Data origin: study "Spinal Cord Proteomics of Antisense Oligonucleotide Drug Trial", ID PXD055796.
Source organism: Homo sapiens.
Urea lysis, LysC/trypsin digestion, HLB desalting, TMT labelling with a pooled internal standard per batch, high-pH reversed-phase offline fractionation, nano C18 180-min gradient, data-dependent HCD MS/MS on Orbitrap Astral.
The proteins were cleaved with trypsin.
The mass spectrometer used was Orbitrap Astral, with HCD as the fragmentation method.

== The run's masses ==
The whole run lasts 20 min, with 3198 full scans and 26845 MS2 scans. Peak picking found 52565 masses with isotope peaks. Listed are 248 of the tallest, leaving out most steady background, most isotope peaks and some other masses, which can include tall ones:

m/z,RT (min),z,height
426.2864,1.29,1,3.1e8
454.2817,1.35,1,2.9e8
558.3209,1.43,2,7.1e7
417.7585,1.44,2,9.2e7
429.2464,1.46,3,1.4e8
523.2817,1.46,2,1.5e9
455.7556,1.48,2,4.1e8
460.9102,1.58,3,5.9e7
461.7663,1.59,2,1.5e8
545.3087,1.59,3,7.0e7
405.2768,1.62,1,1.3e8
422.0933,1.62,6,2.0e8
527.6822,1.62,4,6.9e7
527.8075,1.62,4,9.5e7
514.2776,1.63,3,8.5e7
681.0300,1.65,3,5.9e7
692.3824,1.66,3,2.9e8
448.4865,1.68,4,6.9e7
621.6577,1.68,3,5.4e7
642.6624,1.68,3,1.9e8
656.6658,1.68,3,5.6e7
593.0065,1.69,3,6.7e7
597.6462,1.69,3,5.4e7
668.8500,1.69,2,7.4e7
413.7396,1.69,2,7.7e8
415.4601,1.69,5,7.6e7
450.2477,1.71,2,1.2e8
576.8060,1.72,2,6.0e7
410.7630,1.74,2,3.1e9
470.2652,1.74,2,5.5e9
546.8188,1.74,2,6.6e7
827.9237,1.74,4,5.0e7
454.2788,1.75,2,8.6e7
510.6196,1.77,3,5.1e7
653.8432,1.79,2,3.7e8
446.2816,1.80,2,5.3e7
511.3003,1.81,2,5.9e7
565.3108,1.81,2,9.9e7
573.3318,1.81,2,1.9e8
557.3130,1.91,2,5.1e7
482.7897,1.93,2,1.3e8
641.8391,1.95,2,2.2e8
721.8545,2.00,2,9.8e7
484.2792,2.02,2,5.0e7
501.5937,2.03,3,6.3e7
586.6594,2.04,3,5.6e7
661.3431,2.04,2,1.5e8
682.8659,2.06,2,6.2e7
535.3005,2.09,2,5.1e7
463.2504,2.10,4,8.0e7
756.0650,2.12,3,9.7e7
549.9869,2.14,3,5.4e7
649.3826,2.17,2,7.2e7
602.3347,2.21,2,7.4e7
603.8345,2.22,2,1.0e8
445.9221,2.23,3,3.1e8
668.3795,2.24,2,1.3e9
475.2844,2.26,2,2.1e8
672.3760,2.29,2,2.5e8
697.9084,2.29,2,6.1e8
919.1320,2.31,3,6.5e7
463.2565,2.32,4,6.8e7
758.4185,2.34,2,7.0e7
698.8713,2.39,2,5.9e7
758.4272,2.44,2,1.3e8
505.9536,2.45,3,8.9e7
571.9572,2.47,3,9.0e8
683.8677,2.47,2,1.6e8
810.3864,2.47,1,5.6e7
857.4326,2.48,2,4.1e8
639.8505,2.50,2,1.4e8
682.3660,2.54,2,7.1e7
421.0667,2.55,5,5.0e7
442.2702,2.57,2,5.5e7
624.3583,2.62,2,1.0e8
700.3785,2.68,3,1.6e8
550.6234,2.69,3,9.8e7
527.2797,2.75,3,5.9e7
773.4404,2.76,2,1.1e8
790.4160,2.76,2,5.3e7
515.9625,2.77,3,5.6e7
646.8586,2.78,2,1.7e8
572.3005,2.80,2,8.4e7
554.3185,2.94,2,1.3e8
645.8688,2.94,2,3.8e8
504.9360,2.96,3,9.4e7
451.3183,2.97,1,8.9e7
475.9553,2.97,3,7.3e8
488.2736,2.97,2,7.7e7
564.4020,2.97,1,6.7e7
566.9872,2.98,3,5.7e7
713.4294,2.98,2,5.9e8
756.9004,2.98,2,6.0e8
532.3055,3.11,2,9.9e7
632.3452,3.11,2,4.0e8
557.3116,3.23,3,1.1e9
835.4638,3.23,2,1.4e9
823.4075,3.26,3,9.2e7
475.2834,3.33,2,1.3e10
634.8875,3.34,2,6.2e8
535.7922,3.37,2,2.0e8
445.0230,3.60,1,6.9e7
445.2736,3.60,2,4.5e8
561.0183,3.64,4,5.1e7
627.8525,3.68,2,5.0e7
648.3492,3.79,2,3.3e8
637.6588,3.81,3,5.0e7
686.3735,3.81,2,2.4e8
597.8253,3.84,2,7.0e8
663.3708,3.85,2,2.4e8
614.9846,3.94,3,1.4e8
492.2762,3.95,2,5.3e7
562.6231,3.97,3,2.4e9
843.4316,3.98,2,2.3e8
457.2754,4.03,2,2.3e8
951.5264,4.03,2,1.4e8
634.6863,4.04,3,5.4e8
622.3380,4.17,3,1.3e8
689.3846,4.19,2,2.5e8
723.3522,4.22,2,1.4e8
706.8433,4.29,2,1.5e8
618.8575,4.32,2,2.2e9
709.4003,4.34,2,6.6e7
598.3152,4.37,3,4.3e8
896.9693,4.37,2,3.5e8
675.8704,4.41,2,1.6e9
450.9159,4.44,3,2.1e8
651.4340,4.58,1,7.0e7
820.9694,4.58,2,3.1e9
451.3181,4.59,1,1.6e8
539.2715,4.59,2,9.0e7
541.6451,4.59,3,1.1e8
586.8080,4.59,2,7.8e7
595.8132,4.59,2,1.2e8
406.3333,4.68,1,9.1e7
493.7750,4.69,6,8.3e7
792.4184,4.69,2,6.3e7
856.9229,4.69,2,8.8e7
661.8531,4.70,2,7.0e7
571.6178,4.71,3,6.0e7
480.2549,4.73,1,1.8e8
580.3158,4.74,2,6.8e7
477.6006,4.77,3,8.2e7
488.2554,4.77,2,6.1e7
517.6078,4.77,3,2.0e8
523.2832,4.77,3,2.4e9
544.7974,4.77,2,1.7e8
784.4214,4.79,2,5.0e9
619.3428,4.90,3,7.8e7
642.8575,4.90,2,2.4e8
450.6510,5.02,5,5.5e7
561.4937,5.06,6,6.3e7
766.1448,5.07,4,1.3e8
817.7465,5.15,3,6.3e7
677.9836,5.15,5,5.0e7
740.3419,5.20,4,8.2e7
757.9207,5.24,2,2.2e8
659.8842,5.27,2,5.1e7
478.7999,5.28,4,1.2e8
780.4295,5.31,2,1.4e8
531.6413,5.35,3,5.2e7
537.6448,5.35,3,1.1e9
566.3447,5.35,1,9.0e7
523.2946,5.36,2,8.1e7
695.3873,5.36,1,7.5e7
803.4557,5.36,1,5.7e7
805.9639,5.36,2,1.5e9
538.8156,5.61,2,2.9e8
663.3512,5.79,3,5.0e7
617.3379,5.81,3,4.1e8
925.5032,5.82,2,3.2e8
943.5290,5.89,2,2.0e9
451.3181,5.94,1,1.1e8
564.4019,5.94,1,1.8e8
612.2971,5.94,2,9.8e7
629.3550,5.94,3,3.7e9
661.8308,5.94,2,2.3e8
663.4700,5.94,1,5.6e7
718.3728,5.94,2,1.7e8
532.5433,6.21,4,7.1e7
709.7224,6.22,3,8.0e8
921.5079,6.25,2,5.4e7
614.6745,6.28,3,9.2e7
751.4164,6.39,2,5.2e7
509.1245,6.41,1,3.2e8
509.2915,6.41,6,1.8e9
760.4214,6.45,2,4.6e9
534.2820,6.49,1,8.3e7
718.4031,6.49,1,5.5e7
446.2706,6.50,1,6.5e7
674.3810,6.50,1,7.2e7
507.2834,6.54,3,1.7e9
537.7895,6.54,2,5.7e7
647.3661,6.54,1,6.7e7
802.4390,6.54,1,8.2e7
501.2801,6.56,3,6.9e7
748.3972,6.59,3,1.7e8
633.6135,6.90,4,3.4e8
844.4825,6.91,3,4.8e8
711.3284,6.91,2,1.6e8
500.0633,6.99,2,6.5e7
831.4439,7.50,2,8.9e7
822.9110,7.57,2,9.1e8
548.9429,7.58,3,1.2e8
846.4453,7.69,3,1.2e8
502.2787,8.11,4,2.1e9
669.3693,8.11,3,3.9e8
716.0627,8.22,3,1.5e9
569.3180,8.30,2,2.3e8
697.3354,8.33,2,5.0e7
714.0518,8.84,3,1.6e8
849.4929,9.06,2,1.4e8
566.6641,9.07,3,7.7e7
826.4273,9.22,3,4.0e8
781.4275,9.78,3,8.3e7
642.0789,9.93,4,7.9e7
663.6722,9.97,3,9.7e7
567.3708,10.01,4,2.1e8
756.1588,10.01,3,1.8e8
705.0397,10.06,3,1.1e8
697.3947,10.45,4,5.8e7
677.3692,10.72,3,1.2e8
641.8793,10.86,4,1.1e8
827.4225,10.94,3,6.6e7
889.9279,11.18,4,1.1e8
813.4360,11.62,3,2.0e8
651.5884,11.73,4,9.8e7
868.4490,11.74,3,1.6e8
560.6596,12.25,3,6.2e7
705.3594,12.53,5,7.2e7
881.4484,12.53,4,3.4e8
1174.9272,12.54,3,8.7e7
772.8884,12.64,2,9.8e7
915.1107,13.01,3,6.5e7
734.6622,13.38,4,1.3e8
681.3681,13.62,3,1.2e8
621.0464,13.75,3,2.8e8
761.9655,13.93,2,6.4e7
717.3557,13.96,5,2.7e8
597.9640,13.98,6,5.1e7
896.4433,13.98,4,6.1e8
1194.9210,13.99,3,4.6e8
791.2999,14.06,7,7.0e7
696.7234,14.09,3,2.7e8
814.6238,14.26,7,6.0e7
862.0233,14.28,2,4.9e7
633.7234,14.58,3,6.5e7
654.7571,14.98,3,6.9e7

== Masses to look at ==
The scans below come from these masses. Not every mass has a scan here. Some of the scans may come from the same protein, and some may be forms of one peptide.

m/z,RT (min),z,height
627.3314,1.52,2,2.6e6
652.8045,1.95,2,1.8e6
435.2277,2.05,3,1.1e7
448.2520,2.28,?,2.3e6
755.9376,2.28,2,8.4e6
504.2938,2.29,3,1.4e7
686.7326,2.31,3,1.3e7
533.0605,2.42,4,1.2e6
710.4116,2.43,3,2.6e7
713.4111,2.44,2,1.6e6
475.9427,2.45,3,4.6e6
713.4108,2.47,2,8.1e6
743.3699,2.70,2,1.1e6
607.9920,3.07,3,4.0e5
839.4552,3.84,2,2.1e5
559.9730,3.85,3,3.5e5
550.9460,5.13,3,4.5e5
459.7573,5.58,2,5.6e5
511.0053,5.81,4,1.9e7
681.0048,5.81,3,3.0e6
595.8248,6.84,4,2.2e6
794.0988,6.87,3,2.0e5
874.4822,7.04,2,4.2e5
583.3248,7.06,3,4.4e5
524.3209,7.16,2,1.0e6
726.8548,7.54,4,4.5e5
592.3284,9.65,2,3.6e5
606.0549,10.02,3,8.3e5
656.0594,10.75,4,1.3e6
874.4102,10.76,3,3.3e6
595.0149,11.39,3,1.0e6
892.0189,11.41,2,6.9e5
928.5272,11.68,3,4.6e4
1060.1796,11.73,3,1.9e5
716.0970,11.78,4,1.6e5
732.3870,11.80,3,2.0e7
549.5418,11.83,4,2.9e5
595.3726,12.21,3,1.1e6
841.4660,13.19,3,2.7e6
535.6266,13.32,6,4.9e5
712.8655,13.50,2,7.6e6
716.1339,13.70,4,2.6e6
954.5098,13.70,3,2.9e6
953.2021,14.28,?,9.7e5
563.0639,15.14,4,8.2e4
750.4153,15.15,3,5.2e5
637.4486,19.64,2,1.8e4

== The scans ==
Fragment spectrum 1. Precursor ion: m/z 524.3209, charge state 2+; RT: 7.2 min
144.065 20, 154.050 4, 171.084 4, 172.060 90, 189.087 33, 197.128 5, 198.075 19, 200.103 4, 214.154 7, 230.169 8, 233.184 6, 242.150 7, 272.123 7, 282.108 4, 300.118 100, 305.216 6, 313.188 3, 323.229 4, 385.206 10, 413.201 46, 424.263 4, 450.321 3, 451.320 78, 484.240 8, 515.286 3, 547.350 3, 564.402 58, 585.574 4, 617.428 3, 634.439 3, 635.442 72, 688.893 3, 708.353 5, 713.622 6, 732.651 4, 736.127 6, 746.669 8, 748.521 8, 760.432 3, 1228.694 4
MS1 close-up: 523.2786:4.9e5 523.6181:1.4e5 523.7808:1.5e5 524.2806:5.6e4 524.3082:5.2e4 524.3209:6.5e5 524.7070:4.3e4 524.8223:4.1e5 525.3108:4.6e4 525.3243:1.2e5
Identified fragments:
451.320 → y(1)+
564.402 → y(2)+
635.442 → y(3)+
748.521 → y(4)+
172.060 → b(1)+
300.118 → b(3)+
413.201 → b(4)+
484.240 → b(5)+
617.428 → y(3)-H2O+
282.108 → b(3)-H2O+
144.065 → a(1)+
272.123 → a(3)+
385.206 → a(4)+
242.150 → int(GAL)
313.188 → int(GALA)
305.216 → whole tag
ID: [Acetyl]-EGALALK[TMTpro]
Confidence: 70%

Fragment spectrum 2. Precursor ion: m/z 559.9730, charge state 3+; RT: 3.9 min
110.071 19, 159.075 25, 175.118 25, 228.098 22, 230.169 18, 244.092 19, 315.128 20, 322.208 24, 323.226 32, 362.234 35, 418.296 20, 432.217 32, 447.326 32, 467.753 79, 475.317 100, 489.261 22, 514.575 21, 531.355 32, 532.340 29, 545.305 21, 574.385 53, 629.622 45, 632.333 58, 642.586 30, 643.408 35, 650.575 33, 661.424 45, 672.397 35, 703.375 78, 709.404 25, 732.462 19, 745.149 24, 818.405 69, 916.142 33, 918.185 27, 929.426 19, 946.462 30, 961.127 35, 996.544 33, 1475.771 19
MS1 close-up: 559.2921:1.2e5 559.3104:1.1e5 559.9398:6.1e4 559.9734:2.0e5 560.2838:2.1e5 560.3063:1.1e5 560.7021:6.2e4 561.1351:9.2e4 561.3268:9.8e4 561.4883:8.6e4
Identified fragments:
175.118 → y(1)+
432.217 → y(3)+
545.305 → y(4)+
632.333 → y(5)+
703.375 → y(6)+
818.405 → y(7)+
946.462 → y(8)+
362.234 → b(1)+
475.317 → b(2)+
574.385 → b(3)+
661.424 → b(4)+
732.462 → b(5)+
929.426 → y(8)-NH3+
643.408 → b(4)-H2O+
447.326 → a(2)+
159.075 → int(SA)
244.092 → int(QD)
315.128 → int(AQD)
ID: [TMTpro]-GIVSAQDASLQER
Confidence: 99%

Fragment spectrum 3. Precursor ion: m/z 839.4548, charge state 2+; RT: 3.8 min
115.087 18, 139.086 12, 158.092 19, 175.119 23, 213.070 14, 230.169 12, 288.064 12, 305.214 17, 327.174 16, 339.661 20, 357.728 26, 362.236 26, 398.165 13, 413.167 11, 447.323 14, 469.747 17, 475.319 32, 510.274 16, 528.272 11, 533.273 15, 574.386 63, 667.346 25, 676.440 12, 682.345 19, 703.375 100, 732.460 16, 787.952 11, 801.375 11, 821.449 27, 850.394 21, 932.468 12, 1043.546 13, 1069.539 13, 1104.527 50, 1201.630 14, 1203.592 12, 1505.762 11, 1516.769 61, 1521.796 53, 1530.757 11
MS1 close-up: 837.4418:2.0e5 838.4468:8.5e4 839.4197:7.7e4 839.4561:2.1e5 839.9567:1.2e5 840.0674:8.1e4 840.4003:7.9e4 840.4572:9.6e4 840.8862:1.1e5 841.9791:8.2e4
The same neutral mass as scan 2, at another charge and at about the same time. Recurring here: that scan's b(1)+, b(2)+, b(3)+, b(5)+, y(1)+ and y(6)+.
Identified fragments:
175.119 → y(1)+
703.375 → y(6)+
1104.527 → y(10)+
1203.592 → y(11)+
362.236 → b(1)+
475.319 → b(2)+
574.386 → b(3)+
732.460 → b(5)+
158.092 → y(1)-NH3+
528.272 → y(4)-NH3+
801.375 → y(7)-NH3+
447.323 → a(2)+
305.214 → whole tag
ID: [TMTpro]-GIVSAQDASLQER
Confidence: 99%

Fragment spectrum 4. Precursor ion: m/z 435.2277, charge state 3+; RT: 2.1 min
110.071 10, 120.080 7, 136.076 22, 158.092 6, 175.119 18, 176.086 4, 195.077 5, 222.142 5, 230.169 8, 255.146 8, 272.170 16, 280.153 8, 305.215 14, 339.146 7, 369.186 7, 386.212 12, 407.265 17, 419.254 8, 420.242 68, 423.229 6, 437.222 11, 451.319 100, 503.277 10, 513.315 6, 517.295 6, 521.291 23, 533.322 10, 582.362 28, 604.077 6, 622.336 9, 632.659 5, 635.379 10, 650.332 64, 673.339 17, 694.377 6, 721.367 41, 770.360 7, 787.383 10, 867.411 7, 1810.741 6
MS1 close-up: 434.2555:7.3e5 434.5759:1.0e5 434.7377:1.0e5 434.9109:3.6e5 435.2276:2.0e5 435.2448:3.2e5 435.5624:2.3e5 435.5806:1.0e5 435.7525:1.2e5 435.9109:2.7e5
Identified fragments:
175.119 → y(1)+
272.170 → y(2)+
386.212 → y(3)+
673.339 → y(6)+
787.383 → y(7)+
420.242 → b(1)+
517.295 → b(2)+
158.092 → y(1)-NH3+
255.146 → y(2)-NH3+
369.186 → y(3)-NH3+
770.360 → y(7)-NH3+
867.411 → y(8)-NH3+
120.080 → immonium F
305.215 → whole tag
ID: [TMTpro]-DPNGT[Dehydrated]FNPR
Confidence: 85%

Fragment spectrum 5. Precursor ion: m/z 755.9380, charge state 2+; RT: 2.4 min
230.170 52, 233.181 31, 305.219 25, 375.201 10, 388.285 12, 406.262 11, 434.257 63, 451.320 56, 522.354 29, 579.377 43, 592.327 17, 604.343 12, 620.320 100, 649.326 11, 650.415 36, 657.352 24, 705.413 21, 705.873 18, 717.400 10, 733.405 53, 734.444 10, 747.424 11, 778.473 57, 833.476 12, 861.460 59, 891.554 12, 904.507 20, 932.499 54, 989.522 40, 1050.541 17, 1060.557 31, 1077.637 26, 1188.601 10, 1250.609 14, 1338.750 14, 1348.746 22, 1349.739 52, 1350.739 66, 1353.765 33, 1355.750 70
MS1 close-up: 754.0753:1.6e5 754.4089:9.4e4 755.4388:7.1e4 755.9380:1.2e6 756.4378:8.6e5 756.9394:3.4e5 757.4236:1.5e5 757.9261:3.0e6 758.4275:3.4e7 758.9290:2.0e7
Identified fragments:
451.320 → y(1)+
522.354 → y(2)+
579.377 → y(3)+
650.415 → y(4)+
778.473 → y(5)+
891.554 → y(6)+
434.257 → b(1)+
620.320 → b(3)+
733.405 → b(4)+
861.460 → b(5)+
932.499 → b(6)+
989.522 → b(7)+
1060.557 → b(8)+
406.262 → a(1)+
592.327 → a(3)+
705.413 → a(4)+
904.507 → a(6)+
747.424 → precursor-NH3++
ID: [TMTpro]-EGEIQAGAK[TMTpro]
Confidence: 99%

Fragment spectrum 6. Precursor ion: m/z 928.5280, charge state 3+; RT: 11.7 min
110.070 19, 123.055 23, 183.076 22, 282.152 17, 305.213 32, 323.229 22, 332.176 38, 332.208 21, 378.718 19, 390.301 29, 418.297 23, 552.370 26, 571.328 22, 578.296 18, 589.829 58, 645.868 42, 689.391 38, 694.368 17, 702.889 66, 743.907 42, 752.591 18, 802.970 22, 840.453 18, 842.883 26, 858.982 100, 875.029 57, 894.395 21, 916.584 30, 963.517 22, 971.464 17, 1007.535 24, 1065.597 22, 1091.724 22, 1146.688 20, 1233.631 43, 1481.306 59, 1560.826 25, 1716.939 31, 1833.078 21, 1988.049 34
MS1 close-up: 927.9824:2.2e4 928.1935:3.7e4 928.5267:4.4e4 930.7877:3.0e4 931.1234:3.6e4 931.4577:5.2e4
Identified fragments:
552.370 → y(2)+
840.453 → y(5)+
418.297 → b(1)+
645.868 → b(9)++
702.889 → b(10)++
1716.939 → b(13)+
858.982 → b(13)++
1065.597 → y(17)-NH3++
694.368 → b(10)-NH3++
743.907 → b(11)-NH3++
390.301 → a(1)+
110.070 → immonium H
305.213 → whole tag
ID: [TMTpro]-IMSHLGPHLNVVNLLGAC[Carbamidomethyl]TK[TMTpro] isolated at M+1
Confidence: 70%

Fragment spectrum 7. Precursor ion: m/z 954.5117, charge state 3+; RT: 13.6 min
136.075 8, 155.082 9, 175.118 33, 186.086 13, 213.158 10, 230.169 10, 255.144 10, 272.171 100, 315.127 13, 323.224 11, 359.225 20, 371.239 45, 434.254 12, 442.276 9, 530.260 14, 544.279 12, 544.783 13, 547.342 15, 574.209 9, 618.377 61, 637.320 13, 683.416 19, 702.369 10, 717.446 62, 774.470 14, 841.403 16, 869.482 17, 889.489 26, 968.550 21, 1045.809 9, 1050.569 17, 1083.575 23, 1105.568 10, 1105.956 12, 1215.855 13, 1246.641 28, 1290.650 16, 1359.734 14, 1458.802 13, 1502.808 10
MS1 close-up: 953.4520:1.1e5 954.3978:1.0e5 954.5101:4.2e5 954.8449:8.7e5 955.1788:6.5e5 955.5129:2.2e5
Identified fragments:
175.118 → y(1)+
272.171 → y(2)+
371.239 → y(3)+
442.276 → y(4)+
683.416 → y(6)+
869.482 → y(8)+
968.550 → y(9)+
1083.575 → y(10)+
1246.641 → y(11)+
1359.734 → y(12)+
1458.802 → y(13)+
434.254 → b(1)+
547.342 → b(2)+
618.377 → b(3)+
717.446 → b(4)+
774.470 → b(5)+
889.489 → b(6)+
1105.568 → b(8)+
1290.650 → b(10)+
1502.808 → b(12)+
255.144 → y(2)-NH3+
186.086 → int(GQ)
213.158 → int(IV)
315.127 → int(EGQ)
136.075 → immonium Y
ID: [TMTpro]-EIAVGDSEGQIVIYDVGEQIAVPR
Confidence: 99%

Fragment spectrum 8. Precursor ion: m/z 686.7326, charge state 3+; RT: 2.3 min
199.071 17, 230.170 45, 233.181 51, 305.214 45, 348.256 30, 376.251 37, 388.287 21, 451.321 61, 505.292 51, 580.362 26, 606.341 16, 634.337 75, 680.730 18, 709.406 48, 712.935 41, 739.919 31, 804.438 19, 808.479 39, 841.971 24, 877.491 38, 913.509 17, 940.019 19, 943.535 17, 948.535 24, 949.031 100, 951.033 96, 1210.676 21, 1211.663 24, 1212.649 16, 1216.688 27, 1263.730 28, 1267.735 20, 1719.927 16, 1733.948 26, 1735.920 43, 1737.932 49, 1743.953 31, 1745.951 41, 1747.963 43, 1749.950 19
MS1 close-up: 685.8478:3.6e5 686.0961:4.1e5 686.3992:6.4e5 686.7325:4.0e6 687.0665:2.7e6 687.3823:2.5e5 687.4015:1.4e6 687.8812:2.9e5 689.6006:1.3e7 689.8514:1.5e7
Identified fragments:
451.321 → y(1)+
580.362 → y(2)+
709.406 → y(3)+
808.479 → y(4)+
712.935 → y(7)++
841.971 → y(9)++
376.251 → b(1)+
505.292 → b(2)+
634.337 → b(3)+
739.919 → b(8)++
804.438 → b(9)++
348.256 → a(1)+
606.341 → a(3)+
680.730 → precursor-H2O+++
305.214 → whole tag
ID: [TMTpro]-AEEPSK[TMTpro]VEEK[TMTpro]
Confidence: 99%

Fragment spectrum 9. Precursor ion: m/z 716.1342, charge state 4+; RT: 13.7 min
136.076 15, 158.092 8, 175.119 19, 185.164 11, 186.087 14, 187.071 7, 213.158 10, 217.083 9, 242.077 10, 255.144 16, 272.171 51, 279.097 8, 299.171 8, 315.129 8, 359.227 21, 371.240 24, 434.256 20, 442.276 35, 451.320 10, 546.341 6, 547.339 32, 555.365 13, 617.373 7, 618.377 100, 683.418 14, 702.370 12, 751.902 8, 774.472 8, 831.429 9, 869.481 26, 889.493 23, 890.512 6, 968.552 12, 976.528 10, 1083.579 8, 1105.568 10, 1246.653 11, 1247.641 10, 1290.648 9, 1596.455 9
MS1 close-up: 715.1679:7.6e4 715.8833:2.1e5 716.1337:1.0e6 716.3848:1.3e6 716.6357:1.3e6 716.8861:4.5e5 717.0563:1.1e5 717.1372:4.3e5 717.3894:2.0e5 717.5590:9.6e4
Same neutral mass as scan 7, in a different charge state and at about the same time. Shared peaks include that scan's y(1)+, y(2)+, y(3)+, y(4)+, y(6)+, y(8)+, y(9)+ and y(10)+.
Identified fragments:
175.119 → y(1)+
272.171 → y(2)+
371.240 → y(3)+
442.276 → y(4)+
555.365 → y(5)+
683.418 → y(6)+
869.481 → y(8)+
968.552 → y(9)+
1083.579 → y(10)+
434.256 → b(1)+
547.339 → b(2)+
618.377 → b(3)+
774.472 → b(5)+
889.493 → b(6)+
976.528 → b(7)+
1105.568 → b(8)+
1290.648 → b(10)+
158.092 → y(1)-NH3+
255.144 → y(2)-NH3+
185.164 → int(IV-CO)
186.087 → int(GQ)
187.071 → int(EG)
213.158 → int(IV)
217.083 → int(SE)
279.097 → int(YD)
299.171 → int(GQI)
315.129 → int(EGQ)
136.076 → immonium Y
ID: [TMTpro]-EIAVGDSEGQIVIYDVGEQIAVPR
Confidence: 99%

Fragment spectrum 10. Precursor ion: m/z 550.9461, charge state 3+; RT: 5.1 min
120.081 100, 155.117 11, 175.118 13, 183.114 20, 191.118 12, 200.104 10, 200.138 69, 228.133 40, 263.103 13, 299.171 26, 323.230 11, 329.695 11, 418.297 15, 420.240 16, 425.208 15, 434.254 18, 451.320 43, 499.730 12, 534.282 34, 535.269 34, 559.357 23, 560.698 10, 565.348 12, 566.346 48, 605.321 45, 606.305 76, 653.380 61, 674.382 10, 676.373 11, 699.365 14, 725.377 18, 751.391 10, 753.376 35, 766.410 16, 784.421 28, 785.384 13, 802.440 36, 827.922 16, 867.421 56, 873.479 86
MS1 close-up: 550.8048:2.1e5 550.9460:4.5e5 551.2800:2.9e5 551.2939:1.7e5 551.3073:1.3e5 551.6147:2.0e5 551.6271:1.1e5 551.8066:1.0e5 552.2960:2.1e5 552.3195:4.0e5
Identified fragments:
451.320 → y(1)+
566.346 → y(2)+
653.380 → y(3)+
784.421 → y(4)+
420.240 → b(1)+
535.269 → b(2)+
606.305 → b(3)+
753.376 → b(4)+
867.421 → b(5)+
766.410 → y(4)-H2O+
725.377 → a(4)+
120.081 → immonium F
ID: [TMTpro]-DN[Deamidated]AFNMSDK[TMTpro]
Confidence: 95%

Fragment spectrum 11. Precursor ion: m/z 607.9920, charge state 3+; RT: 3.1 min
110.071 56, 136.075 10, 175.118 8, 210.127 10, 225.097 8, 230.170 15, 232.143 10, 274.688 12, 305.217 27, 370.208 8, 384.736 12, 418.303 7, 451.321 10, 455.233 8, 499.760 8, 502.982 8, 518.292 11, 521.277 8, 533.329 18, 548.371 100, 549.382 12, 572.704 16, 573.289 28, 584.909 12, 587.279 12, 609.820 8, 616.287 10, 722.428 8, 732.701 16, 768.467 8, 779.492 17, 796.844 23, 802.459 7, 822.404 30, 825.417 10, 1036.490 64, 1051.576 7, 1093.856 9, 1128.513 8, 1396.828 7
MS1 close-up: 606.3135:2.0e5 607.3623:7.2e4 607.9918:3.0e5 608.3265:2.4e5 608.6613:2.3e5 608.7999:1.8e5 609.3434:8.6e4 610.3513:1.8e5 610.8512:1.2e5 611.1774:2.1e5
Identified fragments:
451.321 → y(1)+
548.371 → y(2)+
274.688 → y(2)++
418.303 → b(1)+
533.329 → b(2)+
822.404 → b(4)+
1036.490 → b(6)+
587.279 → b(7)++
768.467 → y(4)-H2O+
384.736 → y(4)-H2O++
110.071 → immonium H
305.217 → whole tag
ID: [TMTpro]-LN[Deamidated]EC[Carbamidomethyl]VDHTPK[TMTpro]
Confidence: 99%

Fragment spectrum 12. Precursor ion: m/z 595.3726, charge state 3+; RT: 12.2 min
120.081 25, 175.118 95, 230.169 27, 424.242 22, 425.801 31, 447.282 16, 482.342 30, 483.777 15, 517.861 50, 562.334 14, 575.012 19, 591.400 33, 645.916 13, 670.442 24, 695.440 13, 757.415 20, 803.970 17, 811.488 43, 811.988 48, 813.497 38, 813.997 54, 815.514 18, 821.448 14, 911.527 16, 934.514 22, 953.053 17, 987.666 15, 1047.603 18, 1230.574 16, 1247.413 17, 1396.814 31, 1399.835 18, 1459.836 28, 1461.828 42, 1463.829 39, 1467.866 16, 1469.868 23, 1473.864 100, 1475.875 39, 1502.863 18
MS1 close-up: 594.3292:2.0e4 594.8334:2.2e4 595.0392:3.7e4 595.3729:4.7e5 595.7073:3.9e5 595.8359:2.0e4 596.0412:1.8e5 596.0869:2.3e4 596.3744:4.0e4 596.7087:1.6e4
Identified fragments:
175.118 → y(1)+
934.514 → y(7)+
1047.603 → y(8)+
425.801 → b(2)++
482.342 → b(3)++
517.861 → b(4)++
591.400 → b(5)++
120.081 → immonium F
ID: [TMTpro]-K[TMTpro]LIAFWLER
Confidence: 99%

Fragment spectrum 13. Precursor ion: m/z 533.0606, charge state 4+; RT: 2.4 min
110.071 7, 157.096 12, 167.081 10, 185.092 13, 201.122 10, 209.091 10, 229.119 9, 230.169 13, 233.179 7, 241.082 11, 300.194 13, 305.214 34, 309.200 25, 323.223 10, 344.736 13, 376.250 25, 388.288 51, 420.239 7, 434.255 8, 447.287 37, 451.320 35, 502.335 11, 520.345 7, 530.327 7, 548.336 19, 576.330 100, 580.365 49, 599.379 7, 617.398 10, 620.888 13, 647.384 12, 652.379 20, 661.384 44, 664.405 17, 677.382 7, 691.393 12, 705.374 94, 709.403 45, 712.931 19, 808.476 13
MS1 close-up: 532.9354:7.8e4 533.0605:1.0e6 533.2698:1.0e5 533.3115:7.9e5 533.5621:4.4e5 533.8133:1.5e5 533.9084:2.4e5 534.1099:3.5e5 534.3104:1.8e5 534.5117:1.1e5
Compared with scan 8, the neutral mass is about 71.04 Da heavier. The peaks in common include scan 8's b(1)+, y(1)+, y(2)+, y(3)+, y(4)+ and y(7)++. Moved by the same mass: that scan's b(2)+ to 576.330 (b(3)+ here), b(3)+ to 705.374 (b(4)+ here).
Identified fragments:
451.320 → y(1)+
580.365 → y(2)+
709.403 → y(3)+
808.476 → y(4)+
620.888 → y(5)++
664.405 → y(6)++
712.931 → y(7)++
376.250 → b(1)+
447.287 → b(2)+
576.330 → b(3)+
705.374 → b(4)+
661.384 → b(7)++
691.393 → y(3)-H2O+
652.379 → b(7)-H2O++
548.336 → a(3)+
677.382 → a(4)+
157.096 → int(PS-CO)
167.081 → int(PS-H2O)
185.092 → int(PS)
201.122 → int(VE-CO)
229.119 → int(VE)
305.214 → whole tag
ID: [TMTpro]-AAEEPSK[TMTpro]VEEK[TMTpro]
Confidence: 99%

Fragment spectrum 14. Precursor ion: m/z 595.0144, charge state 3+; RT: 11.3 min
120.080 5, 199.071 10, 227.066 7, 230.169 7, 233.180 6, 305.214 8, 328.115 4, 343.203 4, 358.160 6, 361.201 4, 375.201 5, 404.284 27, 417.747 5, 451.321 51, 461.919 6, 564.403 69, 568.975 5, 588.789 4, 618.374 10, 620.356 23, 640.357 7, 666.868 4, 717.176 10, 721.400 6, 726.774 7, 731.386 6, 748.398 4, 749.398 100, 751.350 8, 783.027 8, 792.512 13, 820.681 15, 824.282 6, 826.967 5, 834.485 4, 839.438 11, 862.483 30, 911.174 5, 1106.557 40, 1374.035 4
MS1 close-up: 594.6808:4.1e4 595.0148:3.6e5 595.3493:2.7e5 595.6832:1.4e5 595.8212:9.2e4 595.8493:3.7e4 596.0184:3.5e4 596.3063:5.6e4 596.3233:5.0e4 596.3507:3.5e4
Identified fragments:
451.321 → y(1)+
564.403 → y(2)+
792.512 → y(4)+
404.284 → b(1)+
620.356 → b(3)+
749.398 → b(4)+
862.483 → b(5)+
1106.557 → b(7)+
731.386 → b(4)-H2O+
721.400 → a(4)+
834.485 → a(5)+
358.160 → int(IED)
305.214 → whole tag
ID: [TMTpro]-VSEEIEDIIK[TMTpro]
Confidence: 99%

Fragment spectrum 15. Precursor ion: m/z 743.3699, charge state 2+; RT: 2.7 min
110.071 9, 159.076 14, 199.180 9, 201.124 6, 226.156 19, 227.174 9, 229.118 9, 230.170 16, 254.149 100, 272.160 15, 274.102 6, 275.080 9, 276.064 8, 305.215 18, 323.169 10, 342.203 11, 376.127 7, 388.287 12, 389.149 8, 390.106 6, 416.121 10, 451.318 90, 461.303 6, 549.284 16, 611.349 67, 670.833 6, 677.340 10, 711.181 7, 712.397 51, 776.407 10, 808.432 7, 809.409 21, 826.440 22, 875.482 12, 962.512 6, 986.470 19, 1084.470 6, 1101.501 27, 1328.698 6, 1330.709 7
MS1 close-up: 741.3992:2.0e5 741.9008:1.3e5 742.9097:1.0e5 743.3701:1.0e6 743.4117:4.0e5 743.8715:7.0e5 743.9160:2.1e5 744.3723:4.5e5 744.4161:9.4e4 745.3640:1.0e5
Identified fragments:
451.318 → y(1)+
611.349 → y(2)+
712.397 → y(3)+
826.440 → y(4)+
986.470 → y(5)+
1101.501 → y(6)+
159.076 → b(2)+
272.160 → b(3)+
808.432 → y(4)-H2O+
809.409 → y(4)-NH3+
1084.470 → y(6)-NH3+
254.149 → b(3)-H2O+
199.180 → int(IL-CO)
201.124 → int(LD-CO)
227.174 → int(IL)
229.118 → int(LD)
275.080 → int(C[Carbamidomethyl]N)
276.064 → int(DC[Carbamidomethyl])
342.203 → int(ILD)
376.127 → int(C[Carbamidomethyl]NT)
389.149 → int(LDC[Carbamidomethyl])
390.106 → int(DC[Carbamidomethyl]N)
305.215 → whole tag
ID: GTILDC[Carbamidomethyl]NTC[Carbamidomethyl]K[TMTpro]
Confidence: 99%

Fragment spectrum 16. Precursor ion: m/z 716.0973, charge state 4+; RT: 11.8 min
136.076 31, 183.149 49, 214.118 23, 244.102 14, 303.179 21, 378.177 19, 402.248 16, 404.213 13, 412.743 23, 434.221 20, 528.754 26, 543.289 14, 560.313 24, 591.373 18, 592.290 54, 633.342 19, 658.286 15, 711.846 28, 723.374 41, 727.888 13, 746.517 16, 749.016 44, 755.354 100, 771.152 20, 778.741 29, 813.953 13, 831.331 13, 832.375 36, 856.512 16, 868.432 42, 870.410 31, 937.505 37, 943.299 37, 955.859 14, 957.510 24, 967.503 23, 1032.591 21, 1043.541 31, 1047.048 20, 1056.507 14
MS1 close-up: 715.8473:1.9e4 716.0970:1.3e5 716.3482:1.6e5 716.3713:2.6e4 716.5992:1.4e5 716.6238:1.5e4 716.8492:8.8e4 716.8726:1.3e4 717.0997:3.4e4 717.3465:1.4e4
Identified fragments:
303.179 → y(2)+
402.248 → y(3)+
560.313 → y(5)+
723.374 → y(6)+
870.410 → y(7)+
1056.507 → y(8)+
528.754 → y(8)++
592.290 → b(3)+
755.354 → b(4)+
868.432 → b(5)+
967.503 → b(6)+
543.289 → y(5)-NH3+
832.375 → y(14)-H2O++
711.846 → precursor-NH3++++
214.118 → int(VN)
136.076 → immonium Y
ID: [TMTpro]-DGDYIVNVQPIDDGWM[Oxidation]YGTVQR
Confidence: 90%

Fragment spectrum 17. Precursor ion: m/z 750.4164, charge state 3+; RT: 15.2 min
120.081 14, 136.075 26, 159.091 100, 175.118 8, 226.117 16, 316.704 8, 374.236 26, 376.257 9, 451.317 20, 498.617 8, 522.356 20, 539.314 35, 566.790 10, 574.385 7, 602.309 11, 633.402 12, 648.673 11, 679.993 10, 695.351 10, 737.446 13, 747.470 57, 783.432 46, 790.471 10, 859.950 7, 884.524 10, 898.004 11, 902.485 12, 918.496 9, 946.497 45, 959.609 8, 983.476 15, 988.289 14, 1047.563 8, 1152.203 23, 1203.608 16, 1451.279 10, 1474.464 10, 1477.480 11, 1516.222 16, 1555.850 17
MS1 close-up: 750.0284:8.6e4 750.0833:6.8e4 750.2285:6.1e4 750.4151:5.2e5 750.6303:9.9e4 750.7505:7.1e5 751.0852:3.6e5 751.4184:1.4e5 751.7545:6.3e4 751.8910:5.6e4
Identified fragments:
451.317 → y(1)+
522.356 → y(2)+
747.470 → y(4)+
374.236 → y(4)++
376.257 → b(1)+
539.314 → b(2)+
783.432 → b(4)+
946.497 → b(5)+
1203.608 → b(7)+
918.496 → a(5)+
226.117 → int(PQ)
120.081 → immonium F
136.075 → immonium Y
159.091 → immonium W
ID: [TMTpro]-AYPFYWAWLPQAK[TMTpro]
Confidence: 99%

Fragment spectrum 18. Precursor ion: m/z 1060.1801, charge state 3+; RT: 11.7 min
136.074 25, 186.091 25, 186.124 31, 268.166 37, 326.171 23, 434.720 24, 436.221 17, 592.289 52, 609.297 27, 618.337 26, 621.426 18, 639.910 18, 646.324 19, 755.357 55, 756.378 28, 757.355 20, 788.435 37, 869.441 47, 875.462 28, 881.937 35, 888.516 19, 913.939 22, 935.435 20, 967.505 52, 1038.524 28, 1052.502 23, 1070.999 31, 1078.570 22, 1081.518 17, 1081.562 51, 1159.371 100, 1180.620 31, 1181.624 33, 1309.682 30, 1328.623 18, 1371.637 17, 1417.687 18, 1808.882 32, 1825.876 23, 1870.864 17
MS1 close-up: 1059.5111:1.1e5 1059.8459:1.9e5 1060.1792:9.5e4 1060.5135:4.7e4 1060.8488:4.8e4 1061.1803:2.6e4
Identified fragments:
618.337 → y(5)+
875.462 → y(8)+
1038.524 → y(9)+
1371.637 → y(11)+
592.289 → b(3)+
755.357 → b(4)+
967.505 → b(6)+
1081.562 → b(7)+
1180.620 → b(8)+
326.171 → int(PID)
136.074 → immonium Y
1181.624 → b(8)+ M+1
ID: [TMTpro]-DGDYIVNVQPIDDGWM[Oxidation]YGTVQ[Deamidated]RTGR isolated at M+2
Confidence: 60%
Could also be: [TMTpro]-DGDYIVNVQ[Deamidated]PIDDGWM[Oxidation]YGTVQRTGR isolated at M+2 10%

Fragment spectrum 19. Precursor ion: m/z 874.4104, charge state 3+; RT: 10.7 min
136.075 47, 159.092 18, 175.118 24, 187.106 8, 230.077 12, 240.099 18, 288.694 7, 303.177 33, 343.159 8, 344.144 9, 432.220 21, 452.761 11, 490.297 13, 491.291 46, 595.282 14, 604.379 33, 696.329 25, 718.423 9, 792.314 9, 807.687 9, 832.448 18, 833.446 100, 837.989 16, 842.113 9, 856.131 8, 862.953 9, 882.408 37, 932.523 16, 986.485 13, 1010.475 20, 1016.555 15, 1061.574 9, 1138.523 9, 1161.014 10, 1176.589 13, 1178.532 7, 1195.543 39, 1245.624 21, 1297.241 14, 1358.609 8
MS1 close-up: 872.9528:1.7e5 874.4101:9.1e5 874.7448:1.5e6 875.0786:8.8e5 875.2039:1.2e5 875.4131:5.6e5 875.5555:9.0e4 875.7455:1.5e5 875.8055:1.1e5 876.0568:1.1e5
Identified fragments:
175.118 → y(1)+
303.177 → y(2)+
432.220 → y(3)+
595.282 → y(4)+
696.329 → y(5)+
882.408 → y(6)+
1010.475 → y(7)+
1138.523 → y(8)+
1195.543 → y(9)+
1358.609 → y(10)+
491.291 → b(1)+
604.379 → b(2)+
718.423 → b(3)+
833.446 → b(4)+
932.523 → b(5)+
1176.589 → b(7)+
230.077 → int(ND)
343.159 → int(IND)
344.144 → int(DVE)
136.075 → immonium Y
159.092 → immonium W
ID: [TMTpro]-WINDVEDSYGQQWTYEQR
Confidence: 99%

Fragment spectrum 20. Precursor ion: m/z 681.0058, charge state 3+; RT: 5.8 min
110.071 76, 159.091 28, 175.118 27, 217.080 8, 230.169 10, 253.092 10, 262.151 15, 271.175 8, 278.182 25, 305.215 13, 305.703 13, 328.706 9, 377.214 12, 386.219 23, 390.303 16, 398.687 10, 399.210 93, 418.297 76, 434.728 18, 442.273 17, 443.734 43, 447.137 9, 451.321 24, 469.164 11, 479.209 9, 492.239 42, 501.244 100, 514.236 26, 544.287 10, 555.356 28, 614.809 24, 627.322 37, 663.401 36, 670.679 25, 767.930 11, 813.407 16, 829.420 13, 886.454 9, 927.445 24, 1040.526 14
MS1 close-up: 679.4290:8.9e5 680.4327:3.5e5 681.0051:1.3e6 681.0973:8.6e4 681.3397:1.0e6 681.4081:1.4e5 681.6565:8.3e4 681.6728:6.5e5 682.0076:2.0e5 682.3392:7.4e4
Identified fragments:
175.118 → y(1)+
262.151 → y(2)+
399.210 → y(3)+
514.236 → y(4)+
627.322 → y(5)+
813.407 → y(6)+
927.445 → y(7)+
1040.526 → y(8)+
418.297 → b(1)+
555.356 → b(2)+
278.182 → b(2)++
328.706 → b(3)++
386.219 → b(4)++
886.454 → b(5)+
443.734 → b(5)++
501.244 → b(6)++
614.809 → b(8)++
398.687 → y(6)-NH3++
377.214 → b(4)-H2O++
434.728 → b(5)-H2O++
492.239 → b(6)-H2O++
390.303 → a(1)+
217.080 → int(TD)
253.092 → int(DH)
447.137 → int(TDDD)
469.164 → int(HTDD)
110.071 → immonium H
159.091 → immonium W
305.215 → whole tag
ID: [TMTpro]-LHTDDDLNWLDHSR
Confidence: 99%

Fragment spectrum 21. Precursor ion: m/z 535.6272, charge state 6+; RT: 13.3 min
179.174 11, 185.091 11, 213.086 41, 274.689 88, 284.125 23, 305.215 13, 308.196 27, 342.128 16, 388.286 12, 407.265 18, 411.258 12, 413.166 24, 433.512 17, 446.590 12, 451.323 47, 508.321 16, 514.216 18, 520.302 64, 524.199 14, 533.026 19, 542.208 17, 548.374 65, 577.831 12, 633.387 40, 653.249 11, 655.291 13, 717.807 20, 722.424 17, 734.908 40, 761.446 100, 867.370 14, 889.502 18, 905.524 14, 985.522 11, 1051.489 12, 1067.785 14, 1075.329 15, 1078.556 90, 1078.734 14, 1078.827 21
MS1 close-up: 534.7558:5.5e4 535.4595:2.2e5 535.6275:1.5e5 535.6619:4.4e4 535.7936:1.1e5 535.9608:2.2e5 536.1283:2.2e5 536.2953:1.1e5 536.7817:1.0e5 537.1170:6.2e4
Identified fragments:
451.323 → y(1)+
548.374 → y(2)+
274.689 → y(2)++
889.502 → y(5)+
520.302 → b(3)+
633.387 → b(4)+
761.446 → b(5)+
284.125 → int(PGE)
308.196 → int(PPL)
342.128 → int(PDE)
407.265 → int(PPLV)
411.258 → int(PLVT)
413.166 → int(PGEE)
542.208 → int(PGEEE)
655.291 → int(PGEEEL)
305.215 → whole tag
ID: [TMTpro]-GTGLQPGEEELPDIAPPLVTPDEPK[TMTpro] isolated at M+1
Confidence: 90%

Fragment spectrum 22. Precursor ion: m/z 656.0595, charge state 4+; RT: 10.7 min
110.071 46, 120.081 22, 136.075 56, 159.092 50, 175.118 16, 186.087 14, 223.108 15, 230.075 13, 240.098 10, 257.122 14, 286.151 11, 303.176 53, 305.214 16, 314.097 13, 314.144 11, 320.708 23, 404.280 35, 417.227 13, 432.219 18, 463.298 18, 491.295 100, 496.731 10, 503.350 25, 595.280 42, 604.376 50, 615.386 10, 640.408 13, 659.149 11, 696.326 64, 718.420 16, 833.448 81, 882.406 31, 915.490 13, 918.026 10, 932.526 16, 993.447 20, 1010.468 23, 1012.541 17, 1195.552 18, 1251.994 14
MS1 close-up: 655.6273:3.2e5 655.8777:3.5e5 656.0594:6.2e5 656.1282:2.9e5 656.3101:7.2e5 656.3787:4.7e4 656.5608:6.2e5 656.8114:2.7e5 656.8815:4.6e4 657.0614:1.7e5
The same neutral mass as scan 19, at another charge and at about the same time. The peaks in common include that scan's y(1)+, y(2)+, y(3)+, y(4)+, y(5)+, y(6)+, y(7)+ and y(9)+.
Identified fragments:
175.118 → y(1)+
303.176 → y(2)+
432.219 → y(3)+
595.280 → y(4)+
696.326 → y(5)+
882.406 → y(6)+
1010.468 → y(7)+
1195.552 → y(9)+
491.295 → b(1)+
604.376 → b(2)+
718.420 → b(3)+
833.448 → b(4)+
932.526 → b(5)+
286.151 → y(2)-NH3+
993.447 → y(7)-NH3+
496.731 → y(7)-H2O++
915.490 → b(5)-NH3+
463.298 → a(1)+
186.087 → int(GQ)
230.075 → int(ND)
257.122 → int(QQ)
314.144 → int(GQQ)
136.075 → immonium Y
159.092 → immonium W
305.214 → whole tag
ID: [TMTpro]-WINDVEDSYGQQWTYEQR
Confidence: 99%

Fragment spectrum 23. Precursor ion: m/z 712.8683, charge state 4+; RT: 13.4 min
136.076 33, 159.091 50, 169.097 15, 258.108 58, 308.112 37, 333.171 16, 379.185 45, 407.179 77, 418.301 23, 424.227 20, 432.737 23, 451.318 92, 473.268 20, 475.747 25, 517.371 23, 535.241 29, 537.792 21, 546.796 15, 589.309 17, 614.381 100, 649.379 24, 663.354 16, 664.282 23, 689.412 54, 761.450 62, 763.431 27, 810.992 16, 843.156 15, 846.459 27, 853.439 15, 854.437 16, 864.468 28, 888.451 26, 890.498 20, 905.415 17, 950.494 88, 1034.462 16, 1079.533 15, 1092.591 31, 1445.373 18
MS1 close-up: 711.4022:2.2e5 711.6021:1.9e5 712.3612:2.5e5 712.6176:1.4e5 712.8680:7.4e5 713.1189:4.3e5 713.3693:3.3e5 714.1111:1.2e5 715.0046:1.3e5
Identified fragments:
853.439 → y(7)+
950.494 → y(8)+
475.747 → y(8)++
1079.533 → y(9)+
649.379 → b(4)+
763.431 → b(5)+
864.468 → b(6)+
1092.591 → b(8)+
663.354 → y(5)-H2O+
846.459 → b(6)-H2O+
136.076 → immonium Y
854.437 → y(7)+ M+1
ID: [TMTpro]-TVSGNTVEYALTDLEPATEYTLR isolated at M+1
Confidence: 90%

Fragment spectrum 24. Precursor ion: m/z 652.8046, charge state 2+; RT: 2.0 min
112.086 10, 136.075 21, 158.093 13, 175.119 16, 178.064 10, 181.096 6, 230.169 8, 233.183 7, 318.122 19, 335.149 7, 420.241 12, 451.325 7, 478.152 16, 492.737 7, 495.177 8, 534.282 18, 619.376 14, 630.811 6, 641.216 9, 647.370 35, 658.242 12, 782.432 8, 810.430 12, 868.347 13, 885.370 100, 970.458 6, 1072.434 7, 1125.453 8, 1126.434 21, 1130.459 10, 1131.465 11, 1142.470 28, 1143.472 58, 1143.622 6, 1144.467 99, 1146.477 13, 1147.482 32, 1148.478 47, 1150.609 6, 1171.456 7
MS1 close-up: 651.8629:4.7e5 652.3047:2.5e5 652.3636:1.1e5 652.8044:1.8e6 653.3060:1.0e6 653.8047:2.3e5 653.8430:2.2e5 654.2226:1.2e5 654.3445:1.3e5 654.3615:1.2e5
Identified fragments:
175.119 → y(1)+
335.149 → y(2)+
495.177 → y(3)+
658.242 → y(4)+
885.370 → y(6)+
420.241 → b(1)+
534.282 → b(2)+
647.370 → b(3)+
810.430 → b(4)+
970.458 → b(5)+
158.093 → y(1)-NH3+
318.122 → y(2)-NH3+
478.152 → y(3)-NH3+
641.216 → y(4)-NH3+
868.347 → y(6)-NH3+
619.376 → a(3)+
782.432 → a(4)+
112.086 → immonium R-NH3
136.075 → immonium Y
ID: [TMTpro]-DNLYC[Carbamidomethyl]C[Carbamidomethyl]R
Confidence: 99%

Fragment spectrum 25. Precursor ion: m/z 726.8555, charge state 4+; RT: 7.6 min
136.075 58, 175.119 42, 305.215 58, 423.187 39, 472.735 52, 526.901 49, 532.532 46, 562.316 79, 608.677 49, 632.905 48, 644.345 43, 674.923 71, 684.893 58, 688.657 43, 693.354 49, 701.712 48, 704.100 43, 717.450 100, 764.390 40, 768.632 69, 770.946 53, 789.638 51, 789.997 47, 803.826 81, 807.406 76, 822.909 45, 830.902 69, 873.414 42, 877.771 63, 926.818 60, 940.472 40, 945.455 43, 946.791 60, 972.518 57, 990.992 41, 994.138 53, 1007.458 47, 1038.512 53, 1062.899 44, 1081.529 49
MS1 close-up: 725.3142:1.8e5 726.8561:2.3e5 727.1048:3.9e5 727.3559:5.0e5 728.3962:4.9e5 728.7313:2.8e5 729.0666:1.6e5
Identified fragments:
175.119 → y(1)+
644.345 → y(5)+
807.406 → y(6)+
472.735 → y(7)++
1081.529 → y(8)+
940.472 → y(16)++
990.992 → y(17)++
562.316 → b(3)+
693.354 → b(4)+
764.390 → b(5)+
1007.458 → b(7)-H2O+
136.075 → immonium Y
305.215 → whole tag
ID: [TMTpro]-EGAMAC[Carbamidomethyl]TVAVEESIAHHYNNQIR
Confidence: 90%

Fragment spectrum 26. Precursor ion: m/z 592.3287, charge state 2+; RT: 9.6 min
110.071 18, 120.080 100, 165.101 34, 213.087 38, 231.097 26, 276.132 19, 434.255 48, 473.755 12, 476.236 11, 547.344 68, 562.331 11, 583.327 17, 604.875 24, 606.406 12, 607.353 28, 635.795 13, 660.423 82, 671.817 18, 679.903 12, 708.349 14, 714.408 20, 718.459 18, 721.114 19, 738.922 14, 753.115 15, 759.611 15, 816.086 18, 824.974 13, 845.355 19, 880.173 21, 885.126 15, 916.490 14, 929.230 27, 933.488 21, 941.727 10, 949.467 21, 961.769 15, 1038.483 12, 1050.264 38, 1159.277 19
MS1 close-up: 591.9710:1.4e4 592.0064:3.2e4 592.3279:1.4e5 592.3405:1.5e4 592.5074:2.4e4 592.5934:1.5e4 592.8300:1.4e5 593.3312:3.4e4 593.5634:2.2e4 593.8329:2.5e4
Identified fragments:
434.255 → b(1)+
547.344 → b(2)+
660.423 → b(3)+
231.097 → y(2)-H2O+
583.327 → precursor-H2O++
120.080 → immonium F
ID: [TMTpro]-ELIFQET
Confidence: 50%

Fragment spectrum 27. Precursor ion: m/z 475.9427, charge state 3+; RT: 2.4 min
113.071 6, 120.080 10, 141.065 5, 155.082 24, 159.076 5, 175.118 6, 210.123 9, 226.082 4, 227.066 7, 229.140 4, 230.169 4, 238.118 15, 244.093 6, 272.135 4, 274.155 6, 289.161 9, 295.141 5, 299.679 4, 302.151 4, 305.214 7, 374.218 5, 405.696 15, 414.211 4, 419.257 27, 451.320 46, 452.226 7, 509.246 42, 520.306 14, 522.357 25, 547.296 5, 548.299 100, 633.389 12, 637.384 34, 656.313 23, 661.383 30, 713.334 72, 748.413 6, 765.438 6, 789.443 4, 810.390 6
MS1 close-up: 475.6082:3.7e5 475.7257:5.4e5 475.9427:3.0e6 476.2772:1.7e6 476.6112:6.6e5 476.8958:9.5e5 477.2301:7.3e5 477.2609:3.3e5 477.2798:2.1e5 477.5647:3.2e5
Identified fragments:
451.320 → y(1)+
522.357 → y(2)+
637.384 → y(3)+
765.438 → y(4)+
419.257 → b(1)+
548.299 → b(2)+
661.383 → b(3)+
789.443 → b(4)+
748.413 → y(4)-NH3+
374.218 → y(4)-H2O++
520.306 → a(2)+
633.389 → a(3)+
244.093 → int(QD)
305.214 → whole tag
ID: [TMTpro]-NELQDAK[TMTpro]
Confidence: 99%

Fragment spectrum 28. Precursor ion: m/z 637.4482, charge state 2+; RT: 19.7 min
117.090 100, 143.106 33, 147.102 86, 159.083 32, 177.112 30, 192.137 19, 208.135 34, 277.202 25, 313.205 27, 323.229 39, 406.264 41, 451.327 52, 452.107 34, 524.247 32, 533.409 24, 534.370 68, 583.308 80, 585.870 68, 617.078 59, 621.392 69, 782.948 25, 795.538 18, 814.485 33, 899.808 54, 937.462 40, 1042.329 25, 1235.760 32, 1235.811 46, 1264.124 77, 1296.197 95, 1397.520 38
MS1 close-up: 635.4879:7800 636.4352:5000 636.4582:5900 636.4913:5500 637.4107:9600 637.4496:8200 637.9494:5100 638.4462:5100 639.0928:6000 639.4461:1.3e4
Identified fragments: no ion series assigned
ID: no reliable match

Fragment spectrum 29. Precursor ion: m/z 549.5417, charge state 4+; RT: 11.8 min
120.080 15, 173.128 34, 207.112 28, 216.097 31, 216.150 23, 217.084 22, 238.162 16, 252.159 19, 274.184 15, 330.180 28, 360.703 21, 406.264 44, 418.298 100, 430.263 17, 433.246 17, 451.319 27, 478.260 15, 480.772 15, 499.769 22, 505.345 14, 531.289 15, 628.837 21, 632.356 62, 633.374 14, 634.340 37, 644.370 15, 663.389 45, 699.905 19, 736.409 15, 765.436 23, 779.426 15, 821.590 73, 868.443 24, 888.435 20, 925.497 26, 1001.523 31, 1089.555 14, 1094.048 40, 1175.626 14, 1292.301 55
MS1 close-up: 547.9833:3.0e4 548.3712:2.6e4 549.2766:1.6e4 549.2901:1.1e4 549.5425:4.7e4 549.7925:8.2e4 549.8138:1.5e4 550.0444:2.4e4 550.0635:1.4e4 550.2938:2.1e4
Identified fragments:
274.184 → y(2)+
531.289 → y(4)+
644.370 → y(5)+
888.435 → y(7)+
1001.523 → y(8)+
406.264 → b(1)+
632.356 → b(3)+
120.080 → immonium F
ID: [TMTpro]-TPESQLFSIEDIQEVR
Confidence: 90%

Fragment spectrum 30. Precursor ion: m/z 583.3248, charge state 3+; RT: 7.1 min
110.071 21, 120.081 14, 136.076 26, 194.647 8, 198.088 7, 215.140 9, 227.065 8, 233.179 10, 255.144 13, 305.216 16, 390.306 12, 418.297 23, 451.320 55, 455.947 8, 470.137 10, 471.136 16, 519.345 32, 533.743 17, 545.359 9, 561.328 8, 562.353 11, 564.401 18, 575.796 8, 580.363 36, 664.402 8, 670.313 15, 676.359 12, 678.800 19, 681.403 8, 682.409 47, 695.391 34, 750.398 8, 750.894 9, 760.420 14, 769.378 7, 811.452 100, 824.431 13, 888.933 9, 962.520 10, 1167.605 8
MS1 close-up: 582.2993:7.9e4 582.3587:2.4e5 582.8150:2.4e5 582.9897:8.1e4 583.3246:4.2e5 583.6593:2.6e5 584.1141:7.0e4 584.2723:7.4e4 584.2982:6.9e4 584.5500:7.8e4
Identified fragments:
451.320 → y(1)+
580.363 → y(2)+
695.391 → y(3)+
824.431 → y(4)+
418.297 → b(1)+
519.345 → b(2)+
682.409 → b(3)+
811.452 → b(4)+
562.353 → y(2)-H2O+
664.402 → b(3)-H2O+
390.306 → a(1)+
136.076 → immonium Y
305.216 → whole tag
ID: [TMTpro]-LTYEIEDEK[TMTpro]
Confidence: 99%

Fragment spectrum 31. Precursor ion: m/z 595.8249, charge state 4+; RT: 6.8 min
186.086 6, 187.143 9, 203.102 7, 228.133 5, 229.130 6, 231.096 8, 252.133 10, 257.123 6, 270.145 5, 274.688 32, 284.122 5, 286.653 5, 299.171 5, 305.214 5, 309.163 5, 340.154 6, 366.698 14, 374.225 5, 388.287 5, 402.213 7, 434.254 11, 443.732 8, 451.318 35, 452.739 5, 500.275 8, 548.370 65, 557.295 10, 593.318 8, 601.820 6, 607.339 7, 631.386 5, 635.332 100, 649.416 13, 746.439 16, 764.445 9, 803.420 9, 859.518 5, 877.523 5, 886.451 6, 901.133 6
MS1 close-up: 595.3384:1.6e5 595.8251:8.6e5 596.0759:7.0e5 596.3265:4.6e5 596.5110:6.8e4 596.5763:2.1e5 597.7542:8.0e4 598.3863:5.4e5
Identified fragments:
451.318 → y(1)+
548.370 → y(2)+
274.688 → y(2)++
649.416 → y(3)+
764.445 → y(4)+
877.523 → y(5)+
434.254 → b(1)+
635.332 → b(3)+
803.420 → b(5)+
746.439 → y(4)-H2O+
859.518 → y(5)-H2O+
886.451 → b(6)-H2O+
607.339 → a(3)+
186.086 → int(NA)
203.102 → int(TE-CO)
228.133 → int(IN)
231.096 → int(TE)
252.133 → int(PAT-H2O)
257.123 → int(NAA)
270.145 → int(PAT)
299.171 → int(INA)
305.214 → whole tag
ID: [TMTpro]-ESNPATINAATELDTPK[TMTpro]
Confidence: 99%

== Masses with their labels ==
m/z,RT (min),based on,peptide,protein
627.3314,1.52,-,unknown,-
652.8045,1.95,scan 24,[TMTpro]-DNLYC[Carbamidomethyl]C[Carbamidomethyl]R,AHCYL1 (or a close relative)
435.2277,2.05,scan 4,[TMTpro]-DPNGT[Dehydrated]FNPR,PLCD1
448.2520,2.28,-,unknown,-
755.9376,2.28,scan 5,[TMTpro]-EGEIQAGAK[TMTpro],DYNC1I2
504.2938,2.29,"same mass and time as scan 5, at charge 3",[TMTpro]-EGEIQAGAK[TMTpro],DYNC1I2
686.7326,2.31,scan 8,[TMTpro]-AEEPSK[TMTpro]VEEK[TMTpro],MARCKS
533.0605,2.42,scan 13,[TMTpro]-AAEEPSK[TMTpro]VEEK[TMTpro],MARCKS
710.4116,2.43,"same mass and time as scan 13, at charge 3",[TMTpro]-AAEEPSK[TMTpro]VEEK[TMTpro],MARCKS
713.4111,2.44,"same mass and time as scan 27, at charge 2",[TMTpro]-NELQDAK[TMTpro],TLN2
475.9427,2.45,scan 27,[TMTpro]-NELQDAK[TMTpro],TLN2
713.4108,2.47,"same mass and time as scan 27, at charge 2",[TMTpro]-NELQDAK[TMTpro],TLN2
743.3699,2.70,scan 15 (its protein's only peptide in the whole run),GTILDC[Carbamidomethyl]NTC[Carbamidomethyl]K[TMTpro],ITGA1 (rests on one peptide)
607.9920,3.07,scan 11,[TMTpro]-LN[Deamidated]EC[Carbamidomethyl]VDHTPK[TMTpro],GSTO1
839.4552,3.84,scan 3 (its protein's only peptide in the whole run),[TMTpro]-GIVSAQDASLQER,CCP110 (rests on one peptide)
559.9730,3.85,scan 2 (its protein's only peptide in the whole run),[TMTpro]-GIVSAQDASLQER,CCP110 (rests on one peptide)
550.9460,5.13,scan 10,[TMTpro]-DN[Deamidated]AFNMSDK[TMTpro],MOSPD2
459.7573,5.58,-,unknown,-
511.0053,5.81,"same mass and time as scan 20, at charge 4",[TMTpro]-LHTDDDLNWLDHSR,TLN2
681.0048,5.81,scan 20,[TMTpro]-LHTDDDLNWLDHSR,TLN2
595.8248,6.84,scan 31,[TMTpro]-ESNPATINAATELDTPK[TMTpro],TNC
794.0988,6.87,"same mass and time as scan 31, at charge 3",[TMTpro]-ESNPATINAATELDTPK[TMTpro],TNC
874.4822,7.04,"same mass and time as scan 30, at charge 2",[TMTpro]-LTYEIEDEK[TMTpro],DSP
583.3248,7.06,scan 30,[TMTpro]-LTYEIEDEK[TMTpro],DSP
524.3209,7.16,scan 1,[Acetyl]-EGALALK[TMTpro] (uncertain),-
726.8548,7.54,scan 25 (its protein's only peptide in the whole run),[TMTpro]-EGAMAC[Carbamidomethyl]TVAVEESIAHHYNNQIR,COQ7 (rests on one peptide)
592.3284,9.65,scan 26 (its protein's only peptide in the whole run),[TMTpro]-ELIFQET (uncertain),"MAPK3, if the peptide is right (rests on one peptide)"
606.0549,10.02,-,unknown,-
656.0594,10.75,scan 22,[TMTpro]-WINDVEDSYGQQWTYEQR,ATP1A1
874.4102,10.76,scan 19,[TMTpro]-WINDVEDSYGQQWTYEQR,ATP1A1
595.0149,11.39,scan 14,[TMTpro]-VSEEIEDIIK[TMTpro],GGCT
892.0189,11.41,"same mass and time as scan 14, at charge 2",[TMTpro]-VSEEIEDIIK[TMTpro],GGCT
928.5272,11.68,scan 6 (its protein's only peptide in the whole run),[TMTpro]-IMSHLGPHLNVVNLLGAC[Carbamidomethyl]TK[TMTpro] isolated at M+1 (uncertain),"PDGFRB, if the peptide is right (rests on one peptide)"
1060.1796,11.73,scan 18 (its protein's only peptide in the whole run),[TMTpro]-DGDYIVNVQPIDDGWM[Oxidation]YGTVQ[Deamidated]RTGR isolated at M+2 (uncertain),"NEBL (or a close relative), if the peptide is right (rests on one peptide)"
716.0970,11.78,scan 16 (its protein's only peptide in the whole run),[TMTpro]-DGDYIVNVQPIDDGWM[Oxidation]YGTVQR,NEBL (or a close relative) (rests on one peptide)
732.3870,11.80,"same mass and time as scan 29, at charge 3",[TMTpro]-TPESQLFSIEDIQEVR,PLCD1
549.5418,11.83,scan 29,[TMTpro]-TPESQLFSIEDIQEVR,PLCD1
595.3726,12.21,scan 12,[TMTpro]-K[TMTpro]LIAFWLER,MOSPD2
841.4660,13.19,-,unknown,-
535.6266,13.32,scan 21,[TMTpro]-GTGLQPGEEELPDIAPPLVTPDEPK[TMTpro] isolated at M+1,USP5
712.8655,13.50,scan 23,[TMTpro]-TVSGNTVEYALTDLEPATEYTLR isolated at M+1,TNC
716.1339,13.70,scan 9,[TMTpro]-EIAVGDSEGQIVIYDVGEQIAVPR,DYNC1I2
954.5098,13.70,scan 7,[TMTpro]-EIAVGDSEGQIVIYDVGEQIAVPR,DYNC1I2
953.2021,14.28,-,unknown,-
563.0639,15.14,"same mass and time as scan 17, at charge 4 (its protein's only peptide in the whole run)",[TMTpro]-AYPFYWAWLPQAK[TMTpro],PI4K2A (rests on one peptide)
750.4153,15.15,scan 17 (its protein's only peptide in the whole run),[TMTpro]-AYPFYWAWLPQAK[TMTpro],PI4K2A (rests on one peptide)
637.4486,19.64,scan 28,unknown,-

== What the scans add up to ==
- Scans 4 and 29: 2 peptides of 1-phosphatidylinositol 4,5-bisphosphate phosphodiesterase delta-1 (PLCD1, P51178). These scans cover residues 61-76 and 610-618 of its 756 residues.
- Scans 5, 7 and 9: 2 peptides of Cytoplasmic dynein 1 intermediate chain 2 (DYNC1I2, Q13409). These scans cover residues 256-264 and 584-607 of its 638 residues.
- Scans 8 and 13: 2 peptides of Myristoylated alanine-rich C-kinase substrate (MARCKS, P29966). These scans cover residues 257-267 of its 332 residues.
- Scans 10 and 12: 2 peptides of Motile sperm domain-containing protein 2 (MOSPD2, Q8NHP6). These scans cover residues 127-135 and 457-465 of its 518 residues.
- Scans 20 and 27: 2 peptides of Talin-2 (TLN2, Q9Y4G6). These scans cover residues 167-180 and 1064-1070 of its 2542 residues.
- Scans 23 and 31: 2 peptides of Tenascin (TNC, P24821). These scans cover residues 973-989 and 1844-1866 of its 2201 residues.